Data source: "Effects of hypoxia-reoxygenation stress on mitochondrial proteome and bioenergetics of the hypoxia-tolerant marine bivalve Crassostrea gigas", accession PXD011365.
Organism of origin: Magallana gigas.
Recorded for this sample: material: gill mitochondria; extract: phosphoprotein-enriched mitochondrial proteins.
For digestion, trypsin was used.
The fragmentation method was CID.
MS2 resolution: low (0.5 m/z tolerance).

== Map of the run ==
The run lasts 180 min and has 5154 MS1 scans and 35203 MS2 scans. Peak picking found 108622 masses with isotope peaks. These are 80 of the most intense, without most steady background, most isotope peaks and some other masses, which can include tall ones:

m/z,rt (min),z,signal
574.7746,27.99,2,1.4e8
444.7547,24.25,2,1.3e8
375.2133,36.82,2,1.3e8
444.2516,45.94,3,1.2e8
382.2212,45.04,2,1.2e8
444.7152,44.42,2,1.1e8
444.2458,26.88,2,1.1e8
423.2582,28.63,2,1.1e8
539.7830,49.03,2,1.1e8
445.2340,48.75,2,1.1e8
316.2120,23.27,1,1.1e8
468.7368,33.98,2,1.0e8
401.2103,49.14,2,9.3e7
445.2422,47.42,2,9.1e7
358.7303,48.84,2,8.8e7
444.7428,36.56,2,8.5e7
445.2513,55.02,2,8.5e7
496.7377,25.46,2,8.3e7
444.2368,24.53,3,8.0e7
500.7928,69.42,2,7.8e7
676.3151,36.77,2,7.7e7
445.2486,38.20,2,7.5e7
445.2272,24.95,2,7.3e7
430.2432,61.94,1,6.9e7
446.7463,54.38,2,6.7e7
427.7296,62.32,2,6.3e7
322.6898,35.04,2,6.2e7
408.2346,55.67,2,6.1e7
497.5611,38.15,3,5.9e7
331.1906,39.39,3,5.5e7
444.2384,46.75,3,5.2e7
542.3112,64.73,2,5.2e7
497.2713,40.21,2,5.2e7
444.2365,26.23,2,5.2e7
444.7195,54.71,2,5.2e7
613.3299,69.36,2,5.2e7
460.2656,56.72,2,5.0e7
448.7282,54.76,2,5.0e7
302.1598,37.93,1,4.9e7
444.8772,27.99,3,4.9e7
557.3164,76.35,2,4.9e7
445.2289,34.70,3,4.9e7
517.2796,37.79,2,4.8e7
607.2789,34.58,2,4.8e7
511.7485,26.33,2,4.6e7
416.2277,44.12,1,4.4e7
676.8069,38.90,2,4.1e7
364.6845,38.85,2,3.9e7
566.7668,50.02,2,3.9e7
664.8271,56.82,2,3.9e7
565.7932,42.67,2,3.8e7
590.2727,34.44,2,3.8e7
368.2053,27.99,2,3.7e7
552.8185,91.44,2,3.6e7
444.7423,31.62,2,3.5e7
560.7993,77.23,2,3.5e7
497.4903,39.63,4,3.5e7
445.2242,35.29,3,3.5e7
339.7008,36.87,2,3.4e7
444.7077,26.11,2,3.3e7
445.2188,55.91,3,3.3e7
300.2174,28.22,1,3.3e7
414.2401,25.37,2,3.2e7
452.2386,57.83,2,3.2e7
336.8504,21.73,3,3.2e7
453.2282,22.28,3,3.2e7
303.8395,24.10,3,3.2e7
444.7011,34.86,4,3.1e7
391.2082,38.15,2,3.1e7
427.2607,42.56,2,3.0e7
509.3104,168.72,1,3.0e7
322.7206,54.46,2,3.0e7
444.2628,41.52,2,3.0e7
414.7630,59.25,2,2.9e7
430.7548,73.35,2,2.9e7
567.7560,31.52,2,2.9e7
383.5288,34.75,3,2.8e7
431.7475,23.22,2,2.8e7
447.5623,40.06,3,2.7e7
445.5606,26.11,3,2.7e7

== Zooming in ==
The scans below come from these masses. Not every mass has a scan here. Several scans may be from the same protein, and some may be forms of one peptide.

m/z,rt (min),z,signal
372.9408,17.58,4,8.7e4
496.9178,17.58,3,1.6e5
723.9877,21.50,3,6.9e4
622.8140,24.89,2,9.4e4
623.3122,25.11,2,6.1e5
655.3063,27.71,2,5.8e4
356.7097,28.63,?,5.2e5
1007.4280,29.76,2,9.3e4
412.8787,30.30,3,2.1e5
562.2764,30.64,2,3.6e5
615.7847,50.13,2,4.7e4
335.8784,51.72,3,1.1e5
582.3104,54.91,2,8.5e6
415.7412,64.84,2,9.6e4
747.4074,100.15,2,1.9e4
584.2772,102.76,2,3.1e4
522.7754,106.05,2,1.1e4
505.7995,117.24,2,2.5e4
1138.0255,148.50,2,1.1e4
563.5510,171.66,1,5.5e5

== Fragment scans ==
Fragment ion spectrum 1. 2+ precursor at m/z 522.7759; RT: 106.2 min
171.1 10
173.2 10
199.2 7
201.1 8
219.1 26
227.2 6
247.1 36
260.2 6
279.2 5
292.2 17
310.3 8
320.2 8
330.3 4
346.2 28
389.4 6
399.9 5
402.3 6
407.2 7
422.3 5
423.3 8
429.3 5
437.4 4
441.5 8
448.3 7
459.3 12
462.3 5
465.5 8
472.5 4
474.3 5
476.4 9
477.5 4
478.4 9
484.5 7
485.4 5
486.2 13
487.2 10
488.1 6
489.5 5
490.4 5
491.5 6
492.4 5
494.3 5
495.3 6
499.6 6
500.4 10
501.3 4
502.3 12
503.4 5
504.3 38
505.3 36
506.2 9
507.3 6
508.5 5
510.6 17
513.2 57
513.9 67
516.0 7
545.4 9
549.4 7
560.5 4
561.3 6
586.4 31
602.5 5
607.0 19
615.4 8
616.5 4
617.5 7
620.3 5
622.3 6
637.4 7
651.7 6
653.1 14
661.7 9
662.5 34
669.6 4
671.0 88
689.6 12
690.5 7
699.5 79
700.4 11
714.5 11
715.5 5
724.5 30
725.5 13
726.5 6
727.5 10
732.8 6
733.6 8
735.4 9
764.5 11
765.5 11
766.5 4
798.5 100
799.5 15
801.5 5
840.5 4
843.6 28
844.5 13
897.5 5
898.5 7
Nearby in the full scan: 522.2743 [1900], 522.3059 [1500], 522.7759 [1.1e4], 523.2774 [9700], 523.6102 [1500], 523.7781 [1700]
Matched peaks:
a2: 219.1
b2: 247.1
y2-H2O: 292.2
y2: 310.3
b3: 346.2
y3: 423.3
b4: 459.3
parent-H2O++: 513.9
y4: 586.4
b5: 622.3
y5: 699.5
y5 isotope: 700.4
b6: 735.4
y6: 798.5
y6 isotope: 799.5
b7: 898.5
Sequence: DMVLYLYK, probability 99%

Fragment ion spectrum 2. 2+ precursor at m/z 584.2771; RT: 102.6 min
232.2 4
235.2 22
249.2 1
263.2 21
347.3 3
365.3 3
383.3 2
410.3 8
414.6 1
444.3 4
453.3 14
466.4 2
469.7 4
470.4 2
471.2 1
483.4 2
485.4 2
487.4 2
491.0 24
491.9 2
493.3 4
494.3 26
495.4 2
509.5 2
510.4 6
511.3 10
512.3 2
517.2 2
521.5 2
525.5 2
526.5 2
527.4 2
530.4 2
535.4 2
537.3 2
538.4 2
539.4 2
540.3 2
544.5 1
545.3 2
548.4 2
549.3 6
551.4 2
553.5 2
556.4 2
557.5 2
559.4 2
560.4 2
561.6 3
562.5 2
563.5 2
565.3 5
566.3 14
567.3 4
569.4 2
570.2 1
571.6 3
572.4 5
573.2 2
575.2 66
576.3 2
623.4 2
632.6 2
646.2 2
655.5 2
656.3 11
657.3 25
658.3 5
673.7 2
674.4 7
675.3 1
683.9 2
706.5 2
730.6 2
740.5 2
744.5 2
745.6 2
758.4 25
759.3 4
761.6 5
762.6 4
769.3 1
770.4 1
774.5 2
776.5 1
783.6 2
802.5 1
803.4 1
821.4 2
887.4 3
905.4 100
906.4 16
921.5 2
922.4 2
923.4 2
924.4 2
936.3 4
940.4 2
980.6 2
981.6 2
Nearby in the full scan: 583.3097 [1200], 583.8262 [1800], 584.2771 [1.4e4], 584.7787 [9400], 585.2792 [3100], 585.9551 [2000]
Matched peaks:
y2: 232.2
a2: 235.2
b2: 263.2
y3: 347.3
b3: 410.3
y7++: 453.3
b4-H2O: 493.3
y4: 494.3
y4 isotope: 495.4
b4: 511.3
b4 isotope: 512.3
parent-H2O++: 575.2
b5-H2O: 656.3
y5: 657.3
y5 isotope: 658.3
b5: 674.4
b5 isotope: 675.3
y6-H2O: 740.5
y6: 758.4
y6 isotope: 759.3
y7-H2O: 887.4
y7: 905.4
y7 isotope: 906.4
Sequence: YVFTYFDGR, probability 99%

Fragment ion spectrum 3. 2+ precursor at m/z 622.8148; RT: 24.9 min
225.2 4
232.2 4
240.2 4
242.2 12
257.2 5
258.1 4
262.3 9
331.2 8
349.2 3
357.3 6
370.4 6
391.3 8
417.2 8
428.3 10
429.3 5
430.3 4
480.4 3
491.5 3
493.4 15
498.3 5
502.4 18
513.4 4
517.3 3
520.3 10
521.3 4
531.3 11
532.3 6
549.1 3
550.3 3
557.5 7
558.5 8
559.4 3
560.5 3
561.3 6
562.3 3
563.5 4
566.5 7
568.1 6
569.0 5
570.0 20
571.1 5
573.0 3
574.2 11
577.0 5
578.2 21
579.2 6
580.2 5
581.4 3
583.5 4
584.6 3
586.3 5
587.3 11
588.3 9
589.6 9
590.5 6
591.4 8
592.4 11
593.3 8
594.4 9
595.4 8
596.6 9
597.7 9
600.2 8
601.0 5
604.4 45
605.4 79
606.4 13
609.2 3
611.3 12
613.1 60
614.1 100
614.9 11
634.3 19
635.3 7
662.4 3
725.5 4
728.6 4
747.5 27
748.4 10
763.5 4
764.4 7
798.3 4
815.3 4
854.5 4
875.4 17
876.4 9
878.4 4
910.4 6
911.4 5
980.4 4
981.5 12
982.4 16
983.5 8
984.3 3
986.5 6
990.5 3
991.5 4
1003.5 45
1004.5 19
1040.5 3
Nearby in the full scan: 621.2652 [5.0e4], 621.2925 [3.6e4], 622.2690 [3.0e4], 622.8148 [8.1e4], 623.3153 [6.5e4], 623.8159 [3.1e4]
Matched peaks:
b2-NH3: 225.2
b2: 242.2
y2: 262.3
y3: 391.3
b4: 498.3
y8++: 502.4
y4: 520.3
y4 isotope: 521.3
b5-NH3: 594.4
b5: 611.3
parent-H2O++: 614.1
y5: 634.3
y5 isotope: 635.3
b6: 725.5
y6: 747.5
y6 isotope: 748.4
b7: 854.5
y7: 875.4
y7 isotope: 876.4
y8-NH3: 986.5
y8: 1003.5
y8 isotope: 1004.5
Sequence: LQQQLNEESR, probability 99%

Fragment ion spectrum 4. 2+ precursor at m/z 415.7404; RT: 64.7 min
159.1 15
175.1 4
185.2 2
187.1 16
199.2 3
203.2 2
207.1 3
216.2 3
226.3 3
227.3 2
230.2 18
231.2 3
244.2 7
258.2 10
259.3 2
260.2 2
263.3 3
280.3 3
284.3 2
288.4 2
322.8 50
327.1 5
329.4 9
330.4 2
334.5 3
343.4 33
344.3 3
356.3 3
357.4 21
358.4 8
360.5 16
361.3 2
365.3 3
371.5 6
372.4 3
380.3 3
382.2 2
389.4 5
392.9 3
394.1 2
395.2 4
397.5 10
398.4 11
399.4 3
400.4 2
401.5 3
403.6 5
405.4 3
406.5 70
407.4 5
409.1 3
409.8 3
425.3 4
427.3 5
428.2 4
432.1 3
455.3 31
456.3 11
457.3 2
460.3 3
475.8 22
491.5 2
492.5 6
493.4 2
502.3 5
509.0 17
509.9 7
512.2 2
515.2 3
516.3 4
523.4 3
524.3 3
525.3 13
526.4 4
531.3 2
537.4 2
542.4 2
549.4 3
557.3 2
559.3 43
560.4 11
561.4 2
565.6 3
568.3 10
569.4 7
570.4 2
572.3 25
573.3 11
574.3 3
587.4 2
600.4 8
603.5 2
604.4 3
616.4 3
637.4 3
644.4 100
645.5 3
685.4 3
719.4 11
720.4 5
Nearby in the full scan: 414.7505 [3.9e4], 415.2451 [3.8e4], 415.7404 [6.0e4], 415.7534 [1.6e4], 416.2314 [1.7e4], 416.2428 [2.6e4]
Matched peaks:
a2: 159.1
y1: 175.1
b2: 187.1
a3: 230.2
b3: 258.2
y6++: 322.8
parent-H2O++: 406.5
y4: 460.3
b6: 557.3
y6: 644.4
y6 isotope: 645.5
Sequence: SVAIGEVR, probability 80% / another sequence or form, probability 20%

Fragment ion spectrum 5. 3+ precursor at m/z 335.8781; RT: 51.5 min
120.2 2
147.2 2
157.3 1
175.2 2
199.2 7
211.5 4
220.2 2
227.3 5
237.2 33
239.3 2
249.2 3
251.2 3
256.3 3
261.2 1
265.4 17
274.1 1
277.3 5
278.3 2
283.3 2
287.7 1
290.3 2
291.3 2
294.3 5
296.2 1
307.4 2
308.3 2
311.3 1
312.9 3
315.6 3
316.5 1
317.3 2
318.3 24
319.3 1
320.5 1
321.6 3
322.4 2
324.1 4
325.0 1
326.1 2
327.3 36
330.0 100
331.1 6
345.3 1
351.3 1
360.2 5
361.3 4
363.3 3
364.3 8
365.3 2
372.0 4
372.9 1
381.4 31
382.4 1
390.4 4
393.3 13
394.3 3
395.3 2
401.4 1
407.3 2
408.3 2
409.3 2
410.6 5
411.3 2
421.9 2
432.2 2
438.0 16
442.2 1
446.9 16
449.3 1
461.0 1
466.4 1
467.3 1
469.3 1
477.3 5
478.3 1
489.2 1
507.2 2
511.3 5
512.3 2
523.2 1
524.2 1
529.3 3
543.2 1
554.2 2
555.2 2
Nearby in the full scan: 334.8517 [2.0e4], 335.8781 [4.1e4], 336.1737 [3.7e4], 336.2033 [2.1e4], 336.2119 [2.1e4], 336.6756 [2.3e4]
Matched peaks:
a2: 199.2
b2: 227.3
y5++: 265.4
parent-H2O+++: 330.0
b3: 364.3
b3 isotope: 365.3
y7-H2O++: 381.4
y4: 432.2
y8-H2O++: 438.0
y8++: 446.9
b4: 477.3
b4 isotope: 478.3
y5: 529.3
Sequence: IIHIPTGVR, probability 99%

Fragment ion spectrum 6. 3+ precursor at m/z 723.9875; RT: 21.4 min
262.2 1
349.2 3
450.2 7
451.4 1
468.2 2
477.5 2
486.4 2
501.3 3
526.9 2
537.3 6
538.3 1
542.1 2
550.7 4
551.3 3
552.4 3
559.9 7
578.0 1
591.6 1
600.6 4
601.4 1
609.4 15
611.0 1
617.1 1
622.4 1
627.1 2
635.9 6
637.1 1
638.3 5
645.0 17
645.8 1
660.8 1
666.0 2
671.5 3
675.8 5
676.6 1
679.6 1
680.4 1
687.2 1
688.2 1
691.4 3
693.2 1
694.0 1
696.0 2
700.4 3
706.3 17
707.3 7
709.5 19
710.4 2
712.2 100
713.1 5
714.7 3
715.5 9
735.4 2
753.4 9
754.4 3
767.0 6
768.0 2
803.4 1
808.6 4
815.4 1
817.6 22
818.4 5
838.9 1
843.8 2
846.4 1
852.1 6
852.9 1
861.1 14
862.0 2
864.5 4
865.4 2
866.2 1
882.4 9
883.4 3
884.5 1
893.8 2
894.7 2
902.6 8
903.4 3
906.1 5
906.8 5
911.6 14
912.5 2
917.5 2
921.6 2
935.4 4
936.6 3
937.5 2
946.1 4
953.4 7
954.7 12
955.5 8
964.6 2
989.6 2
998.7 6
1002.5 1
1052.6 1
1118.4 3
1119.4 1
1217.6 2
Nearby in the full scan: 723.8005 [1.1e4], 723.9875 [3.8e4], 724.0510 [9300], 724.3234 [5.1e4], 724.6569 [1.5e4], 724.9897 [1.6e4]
Matched peaks:
y3: 349.2
y4: 450.2
y4 isotope: 451.4
y5: 537.3
y5 isotope: 538.3
b10++: 559.9
b11++: 609.4
y6: 638.3
b12++: 645.0
b13++: 709.5
y7-H2O: 735.4
y7: 753.4
y7 isotope: 754.4
b14++: 767.0
b15++: 817.6
b16++: 861.1
y8-H2O: 864.5
y8-H2O isotope: 865.4
y8: 882.4
y8 isotope: 883.4
b17++: 911.6
y9-H2O: 935.4
y9-H2O isotope: 936.6
y9: 953.4
b18++: 954.7
b10: 1118.4
b10 isotope: 1119.4
b11: 1217.6
Sequence: RQQEESGSSEVAEDTSTSSR, probability 99%

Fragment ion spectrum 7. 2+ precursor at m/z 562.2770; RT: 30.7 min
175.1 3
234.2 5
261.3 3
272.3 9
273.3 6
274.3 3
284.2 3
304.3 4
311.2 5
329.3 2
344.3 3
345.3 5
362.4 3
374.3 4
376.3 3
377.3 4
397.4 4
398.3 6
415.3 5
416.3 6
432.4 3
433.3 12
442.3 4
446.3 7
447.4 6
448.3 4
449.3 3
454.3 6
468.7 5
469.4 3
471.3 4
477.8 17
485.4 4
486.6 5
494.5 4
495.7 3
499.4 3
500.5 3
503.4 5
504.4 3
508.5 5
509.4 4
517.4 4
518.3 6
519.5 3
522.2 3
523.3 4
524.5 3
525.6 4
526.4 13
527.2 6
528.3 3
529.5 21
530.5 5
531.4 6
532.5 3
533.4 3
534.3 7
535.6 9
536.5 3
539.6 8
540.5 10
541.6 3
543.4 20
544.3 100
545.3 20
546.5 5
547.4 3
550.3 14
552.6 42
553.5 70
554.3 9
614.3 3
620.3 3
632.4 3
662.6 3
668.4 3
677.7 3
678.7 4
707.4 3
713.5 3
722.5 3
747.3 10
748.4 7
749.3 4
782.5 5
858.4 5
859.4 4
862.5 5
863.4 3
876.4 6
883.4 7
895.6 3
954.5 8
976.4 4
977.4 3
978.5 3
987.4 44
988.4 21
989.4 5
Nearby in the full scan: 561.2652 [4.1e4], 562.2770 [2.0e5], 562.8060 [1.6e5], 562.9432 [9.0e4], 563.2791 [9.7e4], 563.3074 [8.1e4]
Matched peaks: nothing assigned
Sequence: no peptide assigned

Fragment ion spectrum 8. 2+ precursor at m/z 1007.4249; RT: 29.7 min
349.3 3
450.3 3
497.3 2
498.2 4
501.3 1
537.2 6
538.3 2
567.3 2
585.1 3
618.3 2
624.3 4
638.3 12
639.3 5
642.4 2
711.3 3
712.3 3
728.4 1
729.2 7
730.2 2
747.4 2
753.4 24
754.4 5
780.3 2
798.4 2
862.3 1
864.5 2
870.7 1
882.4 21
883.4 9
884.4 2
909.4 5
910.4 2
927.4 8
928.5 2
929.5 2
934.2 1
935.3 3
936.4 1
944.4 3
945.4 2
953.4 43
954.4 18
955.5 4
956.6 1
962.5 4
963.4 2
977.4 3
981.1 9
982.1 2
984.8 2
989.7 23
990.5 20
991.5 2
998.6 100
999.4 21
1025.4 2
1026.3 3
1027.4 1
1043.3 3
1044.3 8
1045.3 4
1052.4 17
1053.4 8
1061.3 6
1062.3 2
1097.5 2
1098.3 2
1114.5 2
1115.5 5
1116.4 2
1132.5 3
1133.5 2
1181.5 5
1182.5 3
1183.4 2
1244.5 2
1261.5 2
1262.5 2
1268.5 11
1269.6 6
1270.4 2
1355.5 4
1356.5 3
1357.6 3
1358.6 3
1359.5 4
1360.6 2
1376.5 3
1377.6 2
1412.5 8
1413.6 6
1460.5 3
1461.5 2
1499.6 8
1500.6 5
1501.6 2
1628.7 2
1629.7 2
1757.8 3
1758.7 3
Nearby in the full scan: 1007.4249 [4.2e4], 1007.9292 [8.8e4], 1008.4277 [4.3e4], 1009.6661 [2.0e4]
Compared with scan 6, this peptide measures about 156.11 Da lighter. Shared peaks include that scan's y4, y5, y6, y7, y8 and y9. Shifted by that mass: that scan's b11 to 1061.3 (b10 here).
Matched peaks:
y4: 450.3
b4-NH3: 498.2
y5: 537.2
y5 isotope: 538.3
b5-NH3: 585.1
y6: 638.3
y6 isotope: 639.3
b7-NH3: 729.2
b7-NH3 isotope: 730.2
y7: 753.4
y7 isotope: 754.4
y8: 882.4
y8 isotope: 883.4
y9-H2O: 935.3
b9-H2O: 944.4
y9: 953.4
y9 isotope: 954.4
parent-H2O++: 998.6
b10-H2O: 1043.3
b10-NH3: 1044.3
b10-NH3 isotope: 1045.3
y10: 1052.4
y10 isotope: 1053.4
b10: 1061.3
b10 isotope: 1062.3
b11-NH3: 1115.5
b11-NH3 isotope: 1116.4
b11: 1132.5
b11 isotope: 1133.5
y11: 1181.5
y11 isotope: 1182.5
b12-NH3: 1244.5
b12: 1261.5
b12 isotope: 1262.5
y12: 1268.5
y12 isotope: 1269.6
y13: 1355.5
y13 isotope: 1356.5
b13-H2O: 1358.6
b13-NH3: 1359.5
b13-NH3 isotope: 1360.6
b13: 1376.5
b13 isotope: 1377.6
y14: 1412.5
y14 isotope: 1413.6
b14-NH3: 1460.5
b14-NH3 isotope: 1461.5
y15: 1499.6
y15 isotope: 1500.6
y16: 1628.7
y16 isotope: 1629.7
y17: 1757.8
y17 isotope: 1758.7
Sequence: QQEESGSSEVAEDTSTSSR, probability 99%

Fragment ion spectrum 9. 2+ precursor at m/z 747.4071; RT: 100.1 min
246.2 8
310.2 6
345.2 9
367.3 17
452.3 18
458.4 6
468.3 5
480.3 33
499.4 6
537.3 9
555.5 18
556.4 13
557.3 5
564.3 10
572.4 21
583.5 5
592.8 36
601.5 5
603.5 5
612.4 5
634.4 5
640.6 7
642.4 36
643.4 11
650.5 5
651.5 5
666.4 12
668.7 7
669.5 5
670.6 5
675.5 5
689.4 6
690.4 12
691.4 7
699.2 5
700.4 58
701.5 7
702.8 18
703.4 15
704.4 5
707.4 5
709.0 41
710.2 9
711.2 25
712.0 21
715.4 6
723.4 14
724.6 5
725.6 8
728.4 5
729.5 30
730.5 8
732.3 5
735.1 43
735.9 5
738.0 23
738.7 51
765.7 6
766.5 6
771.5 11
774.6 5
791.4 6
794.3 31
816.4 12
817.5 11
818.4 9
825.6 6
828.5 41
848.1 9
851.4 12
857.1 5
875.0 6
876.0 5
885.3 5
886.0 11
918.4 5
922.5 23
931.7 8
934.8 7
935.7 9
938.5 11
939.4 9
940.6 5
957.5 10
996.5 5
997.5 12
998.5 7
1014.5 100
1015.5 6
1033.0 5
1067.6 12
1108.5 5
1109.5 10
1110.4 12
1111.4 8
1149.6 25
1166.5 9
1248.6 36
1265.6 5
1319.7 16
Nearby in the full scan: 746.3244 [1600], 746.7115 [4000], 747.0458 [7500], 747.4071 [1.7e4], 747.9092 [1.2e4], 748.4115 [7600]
Matched peaks:
y2: 246.2
b3: 310.2
y3: 345.2
b4: 367.3
a5: 452.3
y4: 458.4
b5: 480.3
b6: 537.3
y12++: 564.3
y5: 572.4
y13++: 592.8
y14++: 642.4
y6: 643.4
b7: 666.4
y7: 700.4
y7 isotope: 701.5
b8: 723.4
parent-H2O++: 738.7
y8: 771.5
b9: 794.3
y9: 828.5
b10: 851.4
b11: 922.5
y10: 957.5
y11-H2O: 996.5
y11-NH3: 997.5
y11-NH3 isotope: 998.5
y11: 1014.5
y11 isotope: 1015.5
b13: 1149.6
b14: 1248.6
y14-H2O: 1265.6
b15: 1319.7
Sequence: [Gln->pyro-Glu]-QVVGIGEGAGANIVAR, probability 99%

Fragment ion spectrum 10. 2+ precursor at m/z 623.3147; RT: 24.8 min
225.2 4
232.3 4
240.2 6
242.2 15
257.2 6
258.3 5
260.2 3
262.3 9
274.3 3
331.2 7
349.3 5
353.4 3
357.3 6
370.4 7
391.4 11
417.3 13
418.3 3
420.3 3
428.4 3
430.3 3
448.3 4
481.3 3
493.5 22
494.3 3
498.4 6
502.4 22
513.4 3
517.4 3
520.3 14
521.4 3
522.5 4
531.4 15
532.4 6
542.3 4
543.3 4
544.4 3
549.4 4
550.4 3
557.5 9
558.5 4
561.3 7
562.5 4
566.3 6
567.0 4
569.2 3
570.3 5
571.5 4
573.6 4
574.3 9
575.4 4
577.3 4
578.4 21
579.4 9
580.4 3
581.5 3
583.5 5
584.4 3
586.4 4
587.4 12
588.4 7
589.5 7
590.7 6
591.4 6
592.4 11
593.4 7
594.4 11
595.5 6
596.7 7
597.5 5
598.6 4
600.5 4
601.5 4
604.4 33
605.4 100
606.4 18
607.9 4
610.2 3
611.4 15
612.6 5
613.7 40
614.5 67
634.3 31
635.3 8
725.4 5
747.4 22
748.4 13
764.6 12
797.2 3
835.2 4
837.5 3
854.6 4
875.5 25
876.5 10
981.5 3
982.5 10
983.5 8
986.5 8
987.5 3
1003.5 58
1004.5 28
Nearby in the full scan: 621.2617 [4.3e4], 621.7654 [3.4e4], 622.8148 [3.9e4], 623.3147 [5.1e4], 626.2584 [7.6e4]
Matched peaks:
b2-NH3: 225.2
b2: 242.2
y2: 262.3
b3: 370.4
y3: 391.4
b4-NH3: 481.3
b4: 498.4
y8++: 502.4
y4: 520.3
y4 isotope: 521.4
y9-H2O++: 557.5
b5-NH3: 594.4
b5: 611.4
b5 isotope: 612.6
parent-H2O++: 613.7
y5: 634.3
y5 isotope: 635.3
b6: 725.4
y6: 747.4
y6 isotope: 748.4
b7-NH3: 837.5
b7: 854.6
y7: 875.5
y7 isotope: 876.5
y8-NH3: 986.5
y8-NH3 isotope: 987.5
y8: 1003.5
y8 isotope: 1004.5
Sequence: LQQQLNEESR selected as M+1, probability 99%

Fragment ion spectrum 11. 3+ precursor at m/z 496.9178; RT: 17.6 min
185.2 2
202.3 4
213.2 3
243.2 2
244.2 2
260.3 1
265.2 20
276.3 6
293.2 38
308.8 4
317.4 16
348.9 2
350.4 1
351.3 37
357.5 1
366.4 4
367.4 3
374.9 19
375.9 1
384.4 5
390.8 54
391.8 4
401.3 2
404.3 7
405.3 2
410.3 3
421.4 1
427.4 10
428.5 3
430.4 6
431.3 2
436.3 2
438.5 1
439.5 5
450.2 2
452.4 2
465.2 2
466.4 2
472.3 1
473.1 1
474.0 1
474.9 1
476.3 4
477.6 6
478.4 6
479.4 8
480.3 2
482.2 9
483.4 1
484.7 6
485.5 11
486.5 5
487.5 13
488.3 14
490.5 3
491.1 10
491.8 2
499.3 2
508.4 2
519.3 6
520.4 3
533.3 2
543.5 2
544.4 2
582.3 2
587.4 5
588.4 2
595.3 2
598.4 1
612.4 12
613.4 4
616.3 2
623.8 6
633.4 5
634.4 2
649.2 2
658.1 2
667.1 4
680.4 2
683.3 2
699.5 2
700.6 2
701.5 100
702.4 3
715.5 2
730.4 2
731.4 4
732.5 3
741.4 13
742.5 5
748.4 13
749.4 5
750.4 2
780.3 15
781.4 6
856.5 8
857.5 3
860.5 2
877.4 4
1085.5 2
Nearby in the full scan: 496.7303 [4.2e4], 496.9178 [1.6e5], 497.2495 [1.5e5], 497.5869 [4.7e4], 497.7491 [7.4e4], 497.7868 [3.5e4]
Matched peaks:
y2: 276.3
y7+++: 293.2
y5++: 317.4
y6++: 374.9
b3: 384.4
y3: 404.3
y3 isotope: 405.3
b4-NH3: 482.2
parent-H2O+++: 491.1
b4: 499.3
y4: 519.3
y4 isotope: 520.4
b9++: 543.5
b5: 612.4
b5 isotope: 613.4
y5-NH3: 616.3
y5: 633.4
y5 isotope: 634.4
b6: 741.4
b6 isotope: 742.5
y6: 748.4
y6 isotope: 749.4
b7: 856.5
b7 isotope: 857.5
y7: 877.4
b9: 1085.5
Sequence: RVQDLEDNDKTR, probability 99%

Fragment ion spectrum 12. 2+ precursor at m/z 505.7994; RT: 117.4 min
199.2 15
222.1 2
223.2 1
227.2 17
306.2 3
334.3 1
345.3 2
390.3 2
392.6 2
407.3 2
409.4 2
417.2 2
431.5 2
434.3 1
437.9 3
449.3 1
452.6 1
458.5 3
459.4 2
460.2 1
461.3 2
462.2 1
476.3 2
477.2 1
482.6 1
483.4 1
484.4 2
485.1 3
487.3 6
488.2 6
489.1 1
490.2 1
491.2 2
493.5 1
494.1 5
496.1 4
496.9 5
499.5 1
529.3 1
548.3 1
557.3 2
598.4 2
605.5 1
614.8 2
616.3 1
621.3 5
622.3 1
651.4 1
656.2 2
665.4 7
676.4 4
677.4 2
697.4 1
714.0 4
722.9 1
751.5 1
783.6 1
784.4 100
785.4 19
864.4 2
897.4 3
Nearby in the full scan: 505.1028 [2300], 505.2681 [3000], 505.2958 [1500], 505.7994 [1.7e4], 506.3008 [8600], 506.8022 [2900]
Matched peaks:
a2: 199.2
b2: 227.2
b4-H2O: 487.3
parent-H2O++: 496.9
y5: 621.3
y5 isotope: 622.3
y6: 784.4
y6 isotope: 785.4
b7: 864.4
y7: 897.4
Sequence: LLYDVFIK, probability 90%

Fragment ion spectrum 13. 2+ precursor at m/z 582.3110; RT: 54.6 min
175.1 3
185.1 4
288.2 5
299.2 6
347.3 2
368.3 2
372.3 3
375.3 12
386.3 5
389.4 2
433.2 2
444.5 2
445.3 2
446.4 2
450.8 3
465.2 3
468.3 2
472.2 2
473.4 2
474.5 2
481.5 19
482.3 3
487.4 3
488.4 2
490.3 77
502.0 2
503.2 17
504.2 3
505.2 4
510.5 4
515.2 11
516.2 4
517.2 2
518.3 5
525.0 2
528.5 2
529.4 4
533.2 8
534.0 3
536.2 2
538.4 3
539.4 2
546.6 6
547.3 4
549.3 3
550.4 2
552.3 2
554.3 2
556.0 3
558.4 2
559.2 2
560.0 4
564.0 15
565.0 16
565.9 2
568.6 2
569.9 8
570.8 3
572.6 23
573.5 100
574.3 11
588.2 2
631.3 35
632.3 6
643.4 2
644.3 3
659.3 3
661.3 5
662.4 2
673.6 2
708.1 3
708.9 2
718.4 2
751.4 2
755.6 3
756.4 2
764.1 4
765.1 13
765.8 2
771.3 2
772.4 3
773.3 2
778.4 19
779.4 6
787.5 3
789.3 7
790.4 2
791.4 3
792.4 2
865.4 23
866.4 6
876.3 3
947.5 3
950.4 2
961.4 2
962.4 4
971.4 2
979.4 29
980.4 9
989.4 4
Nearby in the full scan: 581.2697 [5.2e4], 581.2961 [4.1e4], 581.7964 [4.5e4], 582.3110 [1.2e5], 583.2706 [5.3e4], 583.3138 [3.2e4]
Matched peaks:
y1: 175.1
b2: 185.1
y2: 288.2
b3: 299.2
b4-H2O: 368.3
y3: 375.3
b4: 386.3
y8++: 490.3
y4: 503.2
y4 isotope: 504.2
b5-H2O: 515.2
b5: 533.2
parent-H2O++: 573.5
y5: 631.3
y5 isotope: 632.3
b6-NH3: 644.3
b6: 661.3
b6 isotope: 662.4
b7-H2O: 771.3
b7-NH3: 772.4
b7-NH3 isotope: 773.3
y6: 778.4
y6 isotope: 779.4
b7: 789.3
b7 isotope: 790.4
y7: 865.4
y7 isotope: 866.4
b8: 876.3
y8-NH3: 962.4
b9-H2O: 971.4
y8: 979.4
y8 isotope: 980.4
b9: 989.4
Sequence: AINSFQQSLR, probability 99%

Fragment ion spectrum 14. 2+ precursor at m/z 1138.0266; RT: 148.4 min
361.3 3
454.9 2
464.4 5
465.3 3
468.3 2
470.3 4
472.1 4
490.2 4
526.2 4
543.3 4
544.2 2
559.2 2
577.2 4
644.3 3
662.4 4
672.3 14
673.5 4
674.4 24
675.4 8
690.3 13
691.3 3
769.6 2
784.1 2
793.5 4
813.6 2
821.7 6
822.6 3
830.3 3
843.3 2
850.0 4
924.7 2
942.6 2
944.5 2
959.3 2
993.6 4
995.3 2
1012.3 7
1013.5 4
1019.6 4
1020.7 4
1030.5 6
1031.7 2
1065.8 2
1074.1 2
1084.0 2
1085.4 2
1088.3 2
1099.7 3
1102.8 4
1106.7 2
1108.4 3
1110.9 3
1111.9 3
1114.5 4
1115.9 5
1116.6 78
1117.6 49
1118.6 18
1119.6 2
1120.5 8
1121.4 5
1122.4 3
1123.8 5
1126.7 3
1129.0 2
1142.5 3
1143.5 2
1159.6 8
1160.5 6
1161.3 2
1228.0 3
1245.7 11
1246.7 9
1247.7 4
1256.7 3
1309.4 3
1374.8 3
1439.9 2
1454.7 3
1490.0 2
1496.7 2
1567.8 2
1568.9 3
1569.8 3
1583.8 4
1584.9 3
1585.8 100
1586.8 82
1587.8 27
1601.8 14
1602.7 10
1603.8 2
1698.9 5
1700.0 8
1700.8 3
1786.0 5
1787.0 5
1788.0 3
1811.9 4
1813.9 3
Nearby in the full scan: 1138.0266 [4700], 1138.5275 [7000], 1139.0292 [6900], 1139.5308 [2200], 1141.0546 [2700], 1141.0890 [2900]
Matched peaks: nothing assigned
Sequence: none found

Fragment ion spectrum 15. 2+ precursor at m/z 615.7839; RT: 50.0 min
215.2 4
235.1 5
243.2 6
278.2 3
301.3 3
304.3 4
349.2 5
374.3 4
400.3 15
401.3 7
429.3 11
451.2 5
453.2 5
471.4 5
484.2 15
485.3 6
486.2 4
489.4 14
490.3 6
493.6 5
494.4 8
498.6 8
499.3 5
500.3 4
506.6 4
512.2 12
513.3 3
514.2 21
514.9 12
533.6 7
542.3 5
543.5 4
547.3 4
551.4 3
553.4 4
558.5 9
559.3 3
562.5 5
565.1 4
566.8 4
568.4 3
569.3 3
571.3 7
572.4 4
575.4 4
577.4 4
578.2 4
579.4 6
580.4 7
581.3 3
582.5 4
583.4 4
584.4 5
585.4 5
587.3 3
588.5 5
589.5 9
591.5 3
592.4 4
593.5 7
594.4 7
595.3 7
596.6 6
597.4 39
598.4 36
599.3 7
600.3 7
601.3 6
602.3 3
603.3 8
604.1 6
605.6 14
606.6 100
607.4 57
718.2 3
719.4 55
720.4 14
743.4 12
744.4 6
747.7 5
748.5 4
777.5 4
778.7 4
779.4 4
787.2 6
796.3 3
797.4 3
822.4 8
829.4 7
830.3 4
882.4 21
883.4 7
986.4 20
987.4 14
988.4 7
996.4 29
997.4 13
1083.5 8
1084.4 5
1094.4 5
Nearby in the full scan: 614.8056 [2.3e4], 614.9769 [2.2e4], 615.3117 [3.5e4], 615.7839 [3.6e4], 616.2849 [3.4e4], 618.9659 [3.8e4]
Matched peaks:
b2: 235.1
y2-NH3: 243.2
b3: 349.2
y3: 374.3
a4: 484.2
y8++: 498.6
b4: 512.2
b4 isotope: 513.3
b5-H2O: 595.3
parent-H2O++: 606.6
y6: 719.4
y6 isotope: 720.4
y7: 882.4
y7 isotope: 883.4
y8: 996.4
y8 isotope: 997.4
y9: 1083.5
Sequence: FSNYTEN[Deamidated]NLK, probability 85% / FSNYTENN[Deamidated]LK, probability 10%

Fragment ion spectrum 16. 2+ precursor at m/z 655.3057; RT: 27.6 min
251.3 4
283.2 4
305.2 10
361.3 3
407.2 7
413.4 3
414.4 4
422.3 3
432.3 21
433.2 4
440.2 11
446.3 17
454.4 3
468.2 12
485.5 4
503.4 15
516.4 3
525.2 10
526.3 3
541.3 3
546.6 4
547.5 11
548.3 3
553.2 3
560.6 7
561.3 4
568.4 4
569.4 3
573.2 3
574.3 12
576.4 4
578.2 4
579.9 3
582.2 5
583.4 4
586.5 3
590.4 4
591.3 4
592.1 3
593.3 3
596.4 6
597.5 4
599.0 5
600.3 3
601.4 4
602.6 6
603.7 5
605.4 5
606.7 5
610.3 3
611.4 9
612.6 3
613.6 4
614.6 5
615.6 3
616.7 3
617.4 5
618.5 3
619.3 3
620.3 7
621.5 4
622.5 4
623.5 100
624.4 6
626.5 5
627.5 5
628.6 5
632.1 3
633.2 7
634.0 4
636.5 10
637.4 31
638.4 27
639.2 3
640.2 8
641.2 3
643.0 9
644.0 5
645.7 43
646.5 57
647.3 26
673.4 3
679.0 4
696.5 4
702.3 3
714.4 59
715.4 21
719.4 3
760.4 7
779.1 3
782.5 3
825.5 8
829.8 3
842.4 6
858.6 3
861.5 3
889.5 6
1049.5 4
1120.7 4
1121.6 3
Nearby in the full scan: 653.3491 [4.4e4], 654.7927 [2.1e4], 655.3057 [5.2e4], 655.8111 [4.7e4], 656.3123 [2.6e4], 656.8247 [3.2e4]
Matched peaks: nothing assigned
Sequence: none found

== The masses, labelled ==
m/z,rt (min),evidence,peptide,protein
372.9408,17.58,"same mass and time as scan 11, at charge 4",RVQDLEDNDKTR,Mitochondrial fission factor-like protein B (K1QJ41)
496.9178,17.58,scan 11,RVQDLEDNDKTR,Mitochondrial fission factor-like protein B (K1QJ41)
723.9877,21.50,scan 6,RQQEESGSSEVAEDTSTSSR,Troponin I (A0A8W8N7X9)
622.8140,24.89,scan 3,LQQQLNEESR,Uncharacterized protein (A0A8W8P4Q4)
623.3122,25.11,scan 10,LQQQLNEESR selected as M+1,Uncharacterized protein (A0A8W8P4Q4)
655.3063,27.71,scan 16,unknown,-
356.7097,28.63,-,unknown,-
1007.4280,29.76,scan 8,QQEESGSSEVAEDTSTSSR,Troponin I (A0A8W8N7X9)
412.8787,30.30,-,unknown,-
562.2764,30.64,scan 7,unknown,-
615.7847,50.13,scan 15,FSNYTEN[Deamidated]NLK (site uncertain),Large ribosomal subunit protein mL50 (K1Q9L1)
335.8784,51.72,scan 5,IIHIPTGVR,Prokaryotic-type class I peptide chain release factors domain-containing protein (A0A8W8NEK5)
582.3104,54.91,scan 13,AINSFQQSLR,Ndr family protein (A0A8W8J417)
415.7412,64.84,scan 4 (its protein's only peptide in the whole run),SVAIGEVR (uncertain),"3'-5' exonuclease domain-containing protein (A0A8W8L222), if the peptide is right (rests on one peptide)"
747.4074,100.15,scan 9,[Gln->pyro-Glu]-QVVGIGEGAGANIVAR,Ndr family protein (A0A8W8J417)
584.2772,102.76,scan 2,YVFTYFDGR,S-crystallin SL11 (K1R1N2)
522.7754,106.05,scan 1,DMVLYLYK,PH and SEC7 domain-containing protein 3 (A0A8W8JTC0)
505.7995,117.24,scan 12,LLYDVFIK,Mitochondrial fission factor-like protein B (K1QJ41)
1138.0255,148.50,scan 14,unknown,-
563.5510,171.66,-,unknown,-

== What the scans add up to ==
- Scans 6 and 8: 2 peptides of Troponin I (A0A8W8N7X9, Magallana gigas). These scans cover residues 15-34 of its 709 residues.
- Scans 9 and 13: 2 peptides of Ndr family protein (A0A8W8J417, Magallana gigas). These scans cover residues 102-117 and 187-196 of its 358 residues.
- Scans 11 and 12: 2 peptides of Mitochondrial fission factor-like protein B (CGI_10003608, K1QJ41, Magallana gigas). These scans cover residues 578-589 and 604-611 of its 613 residues.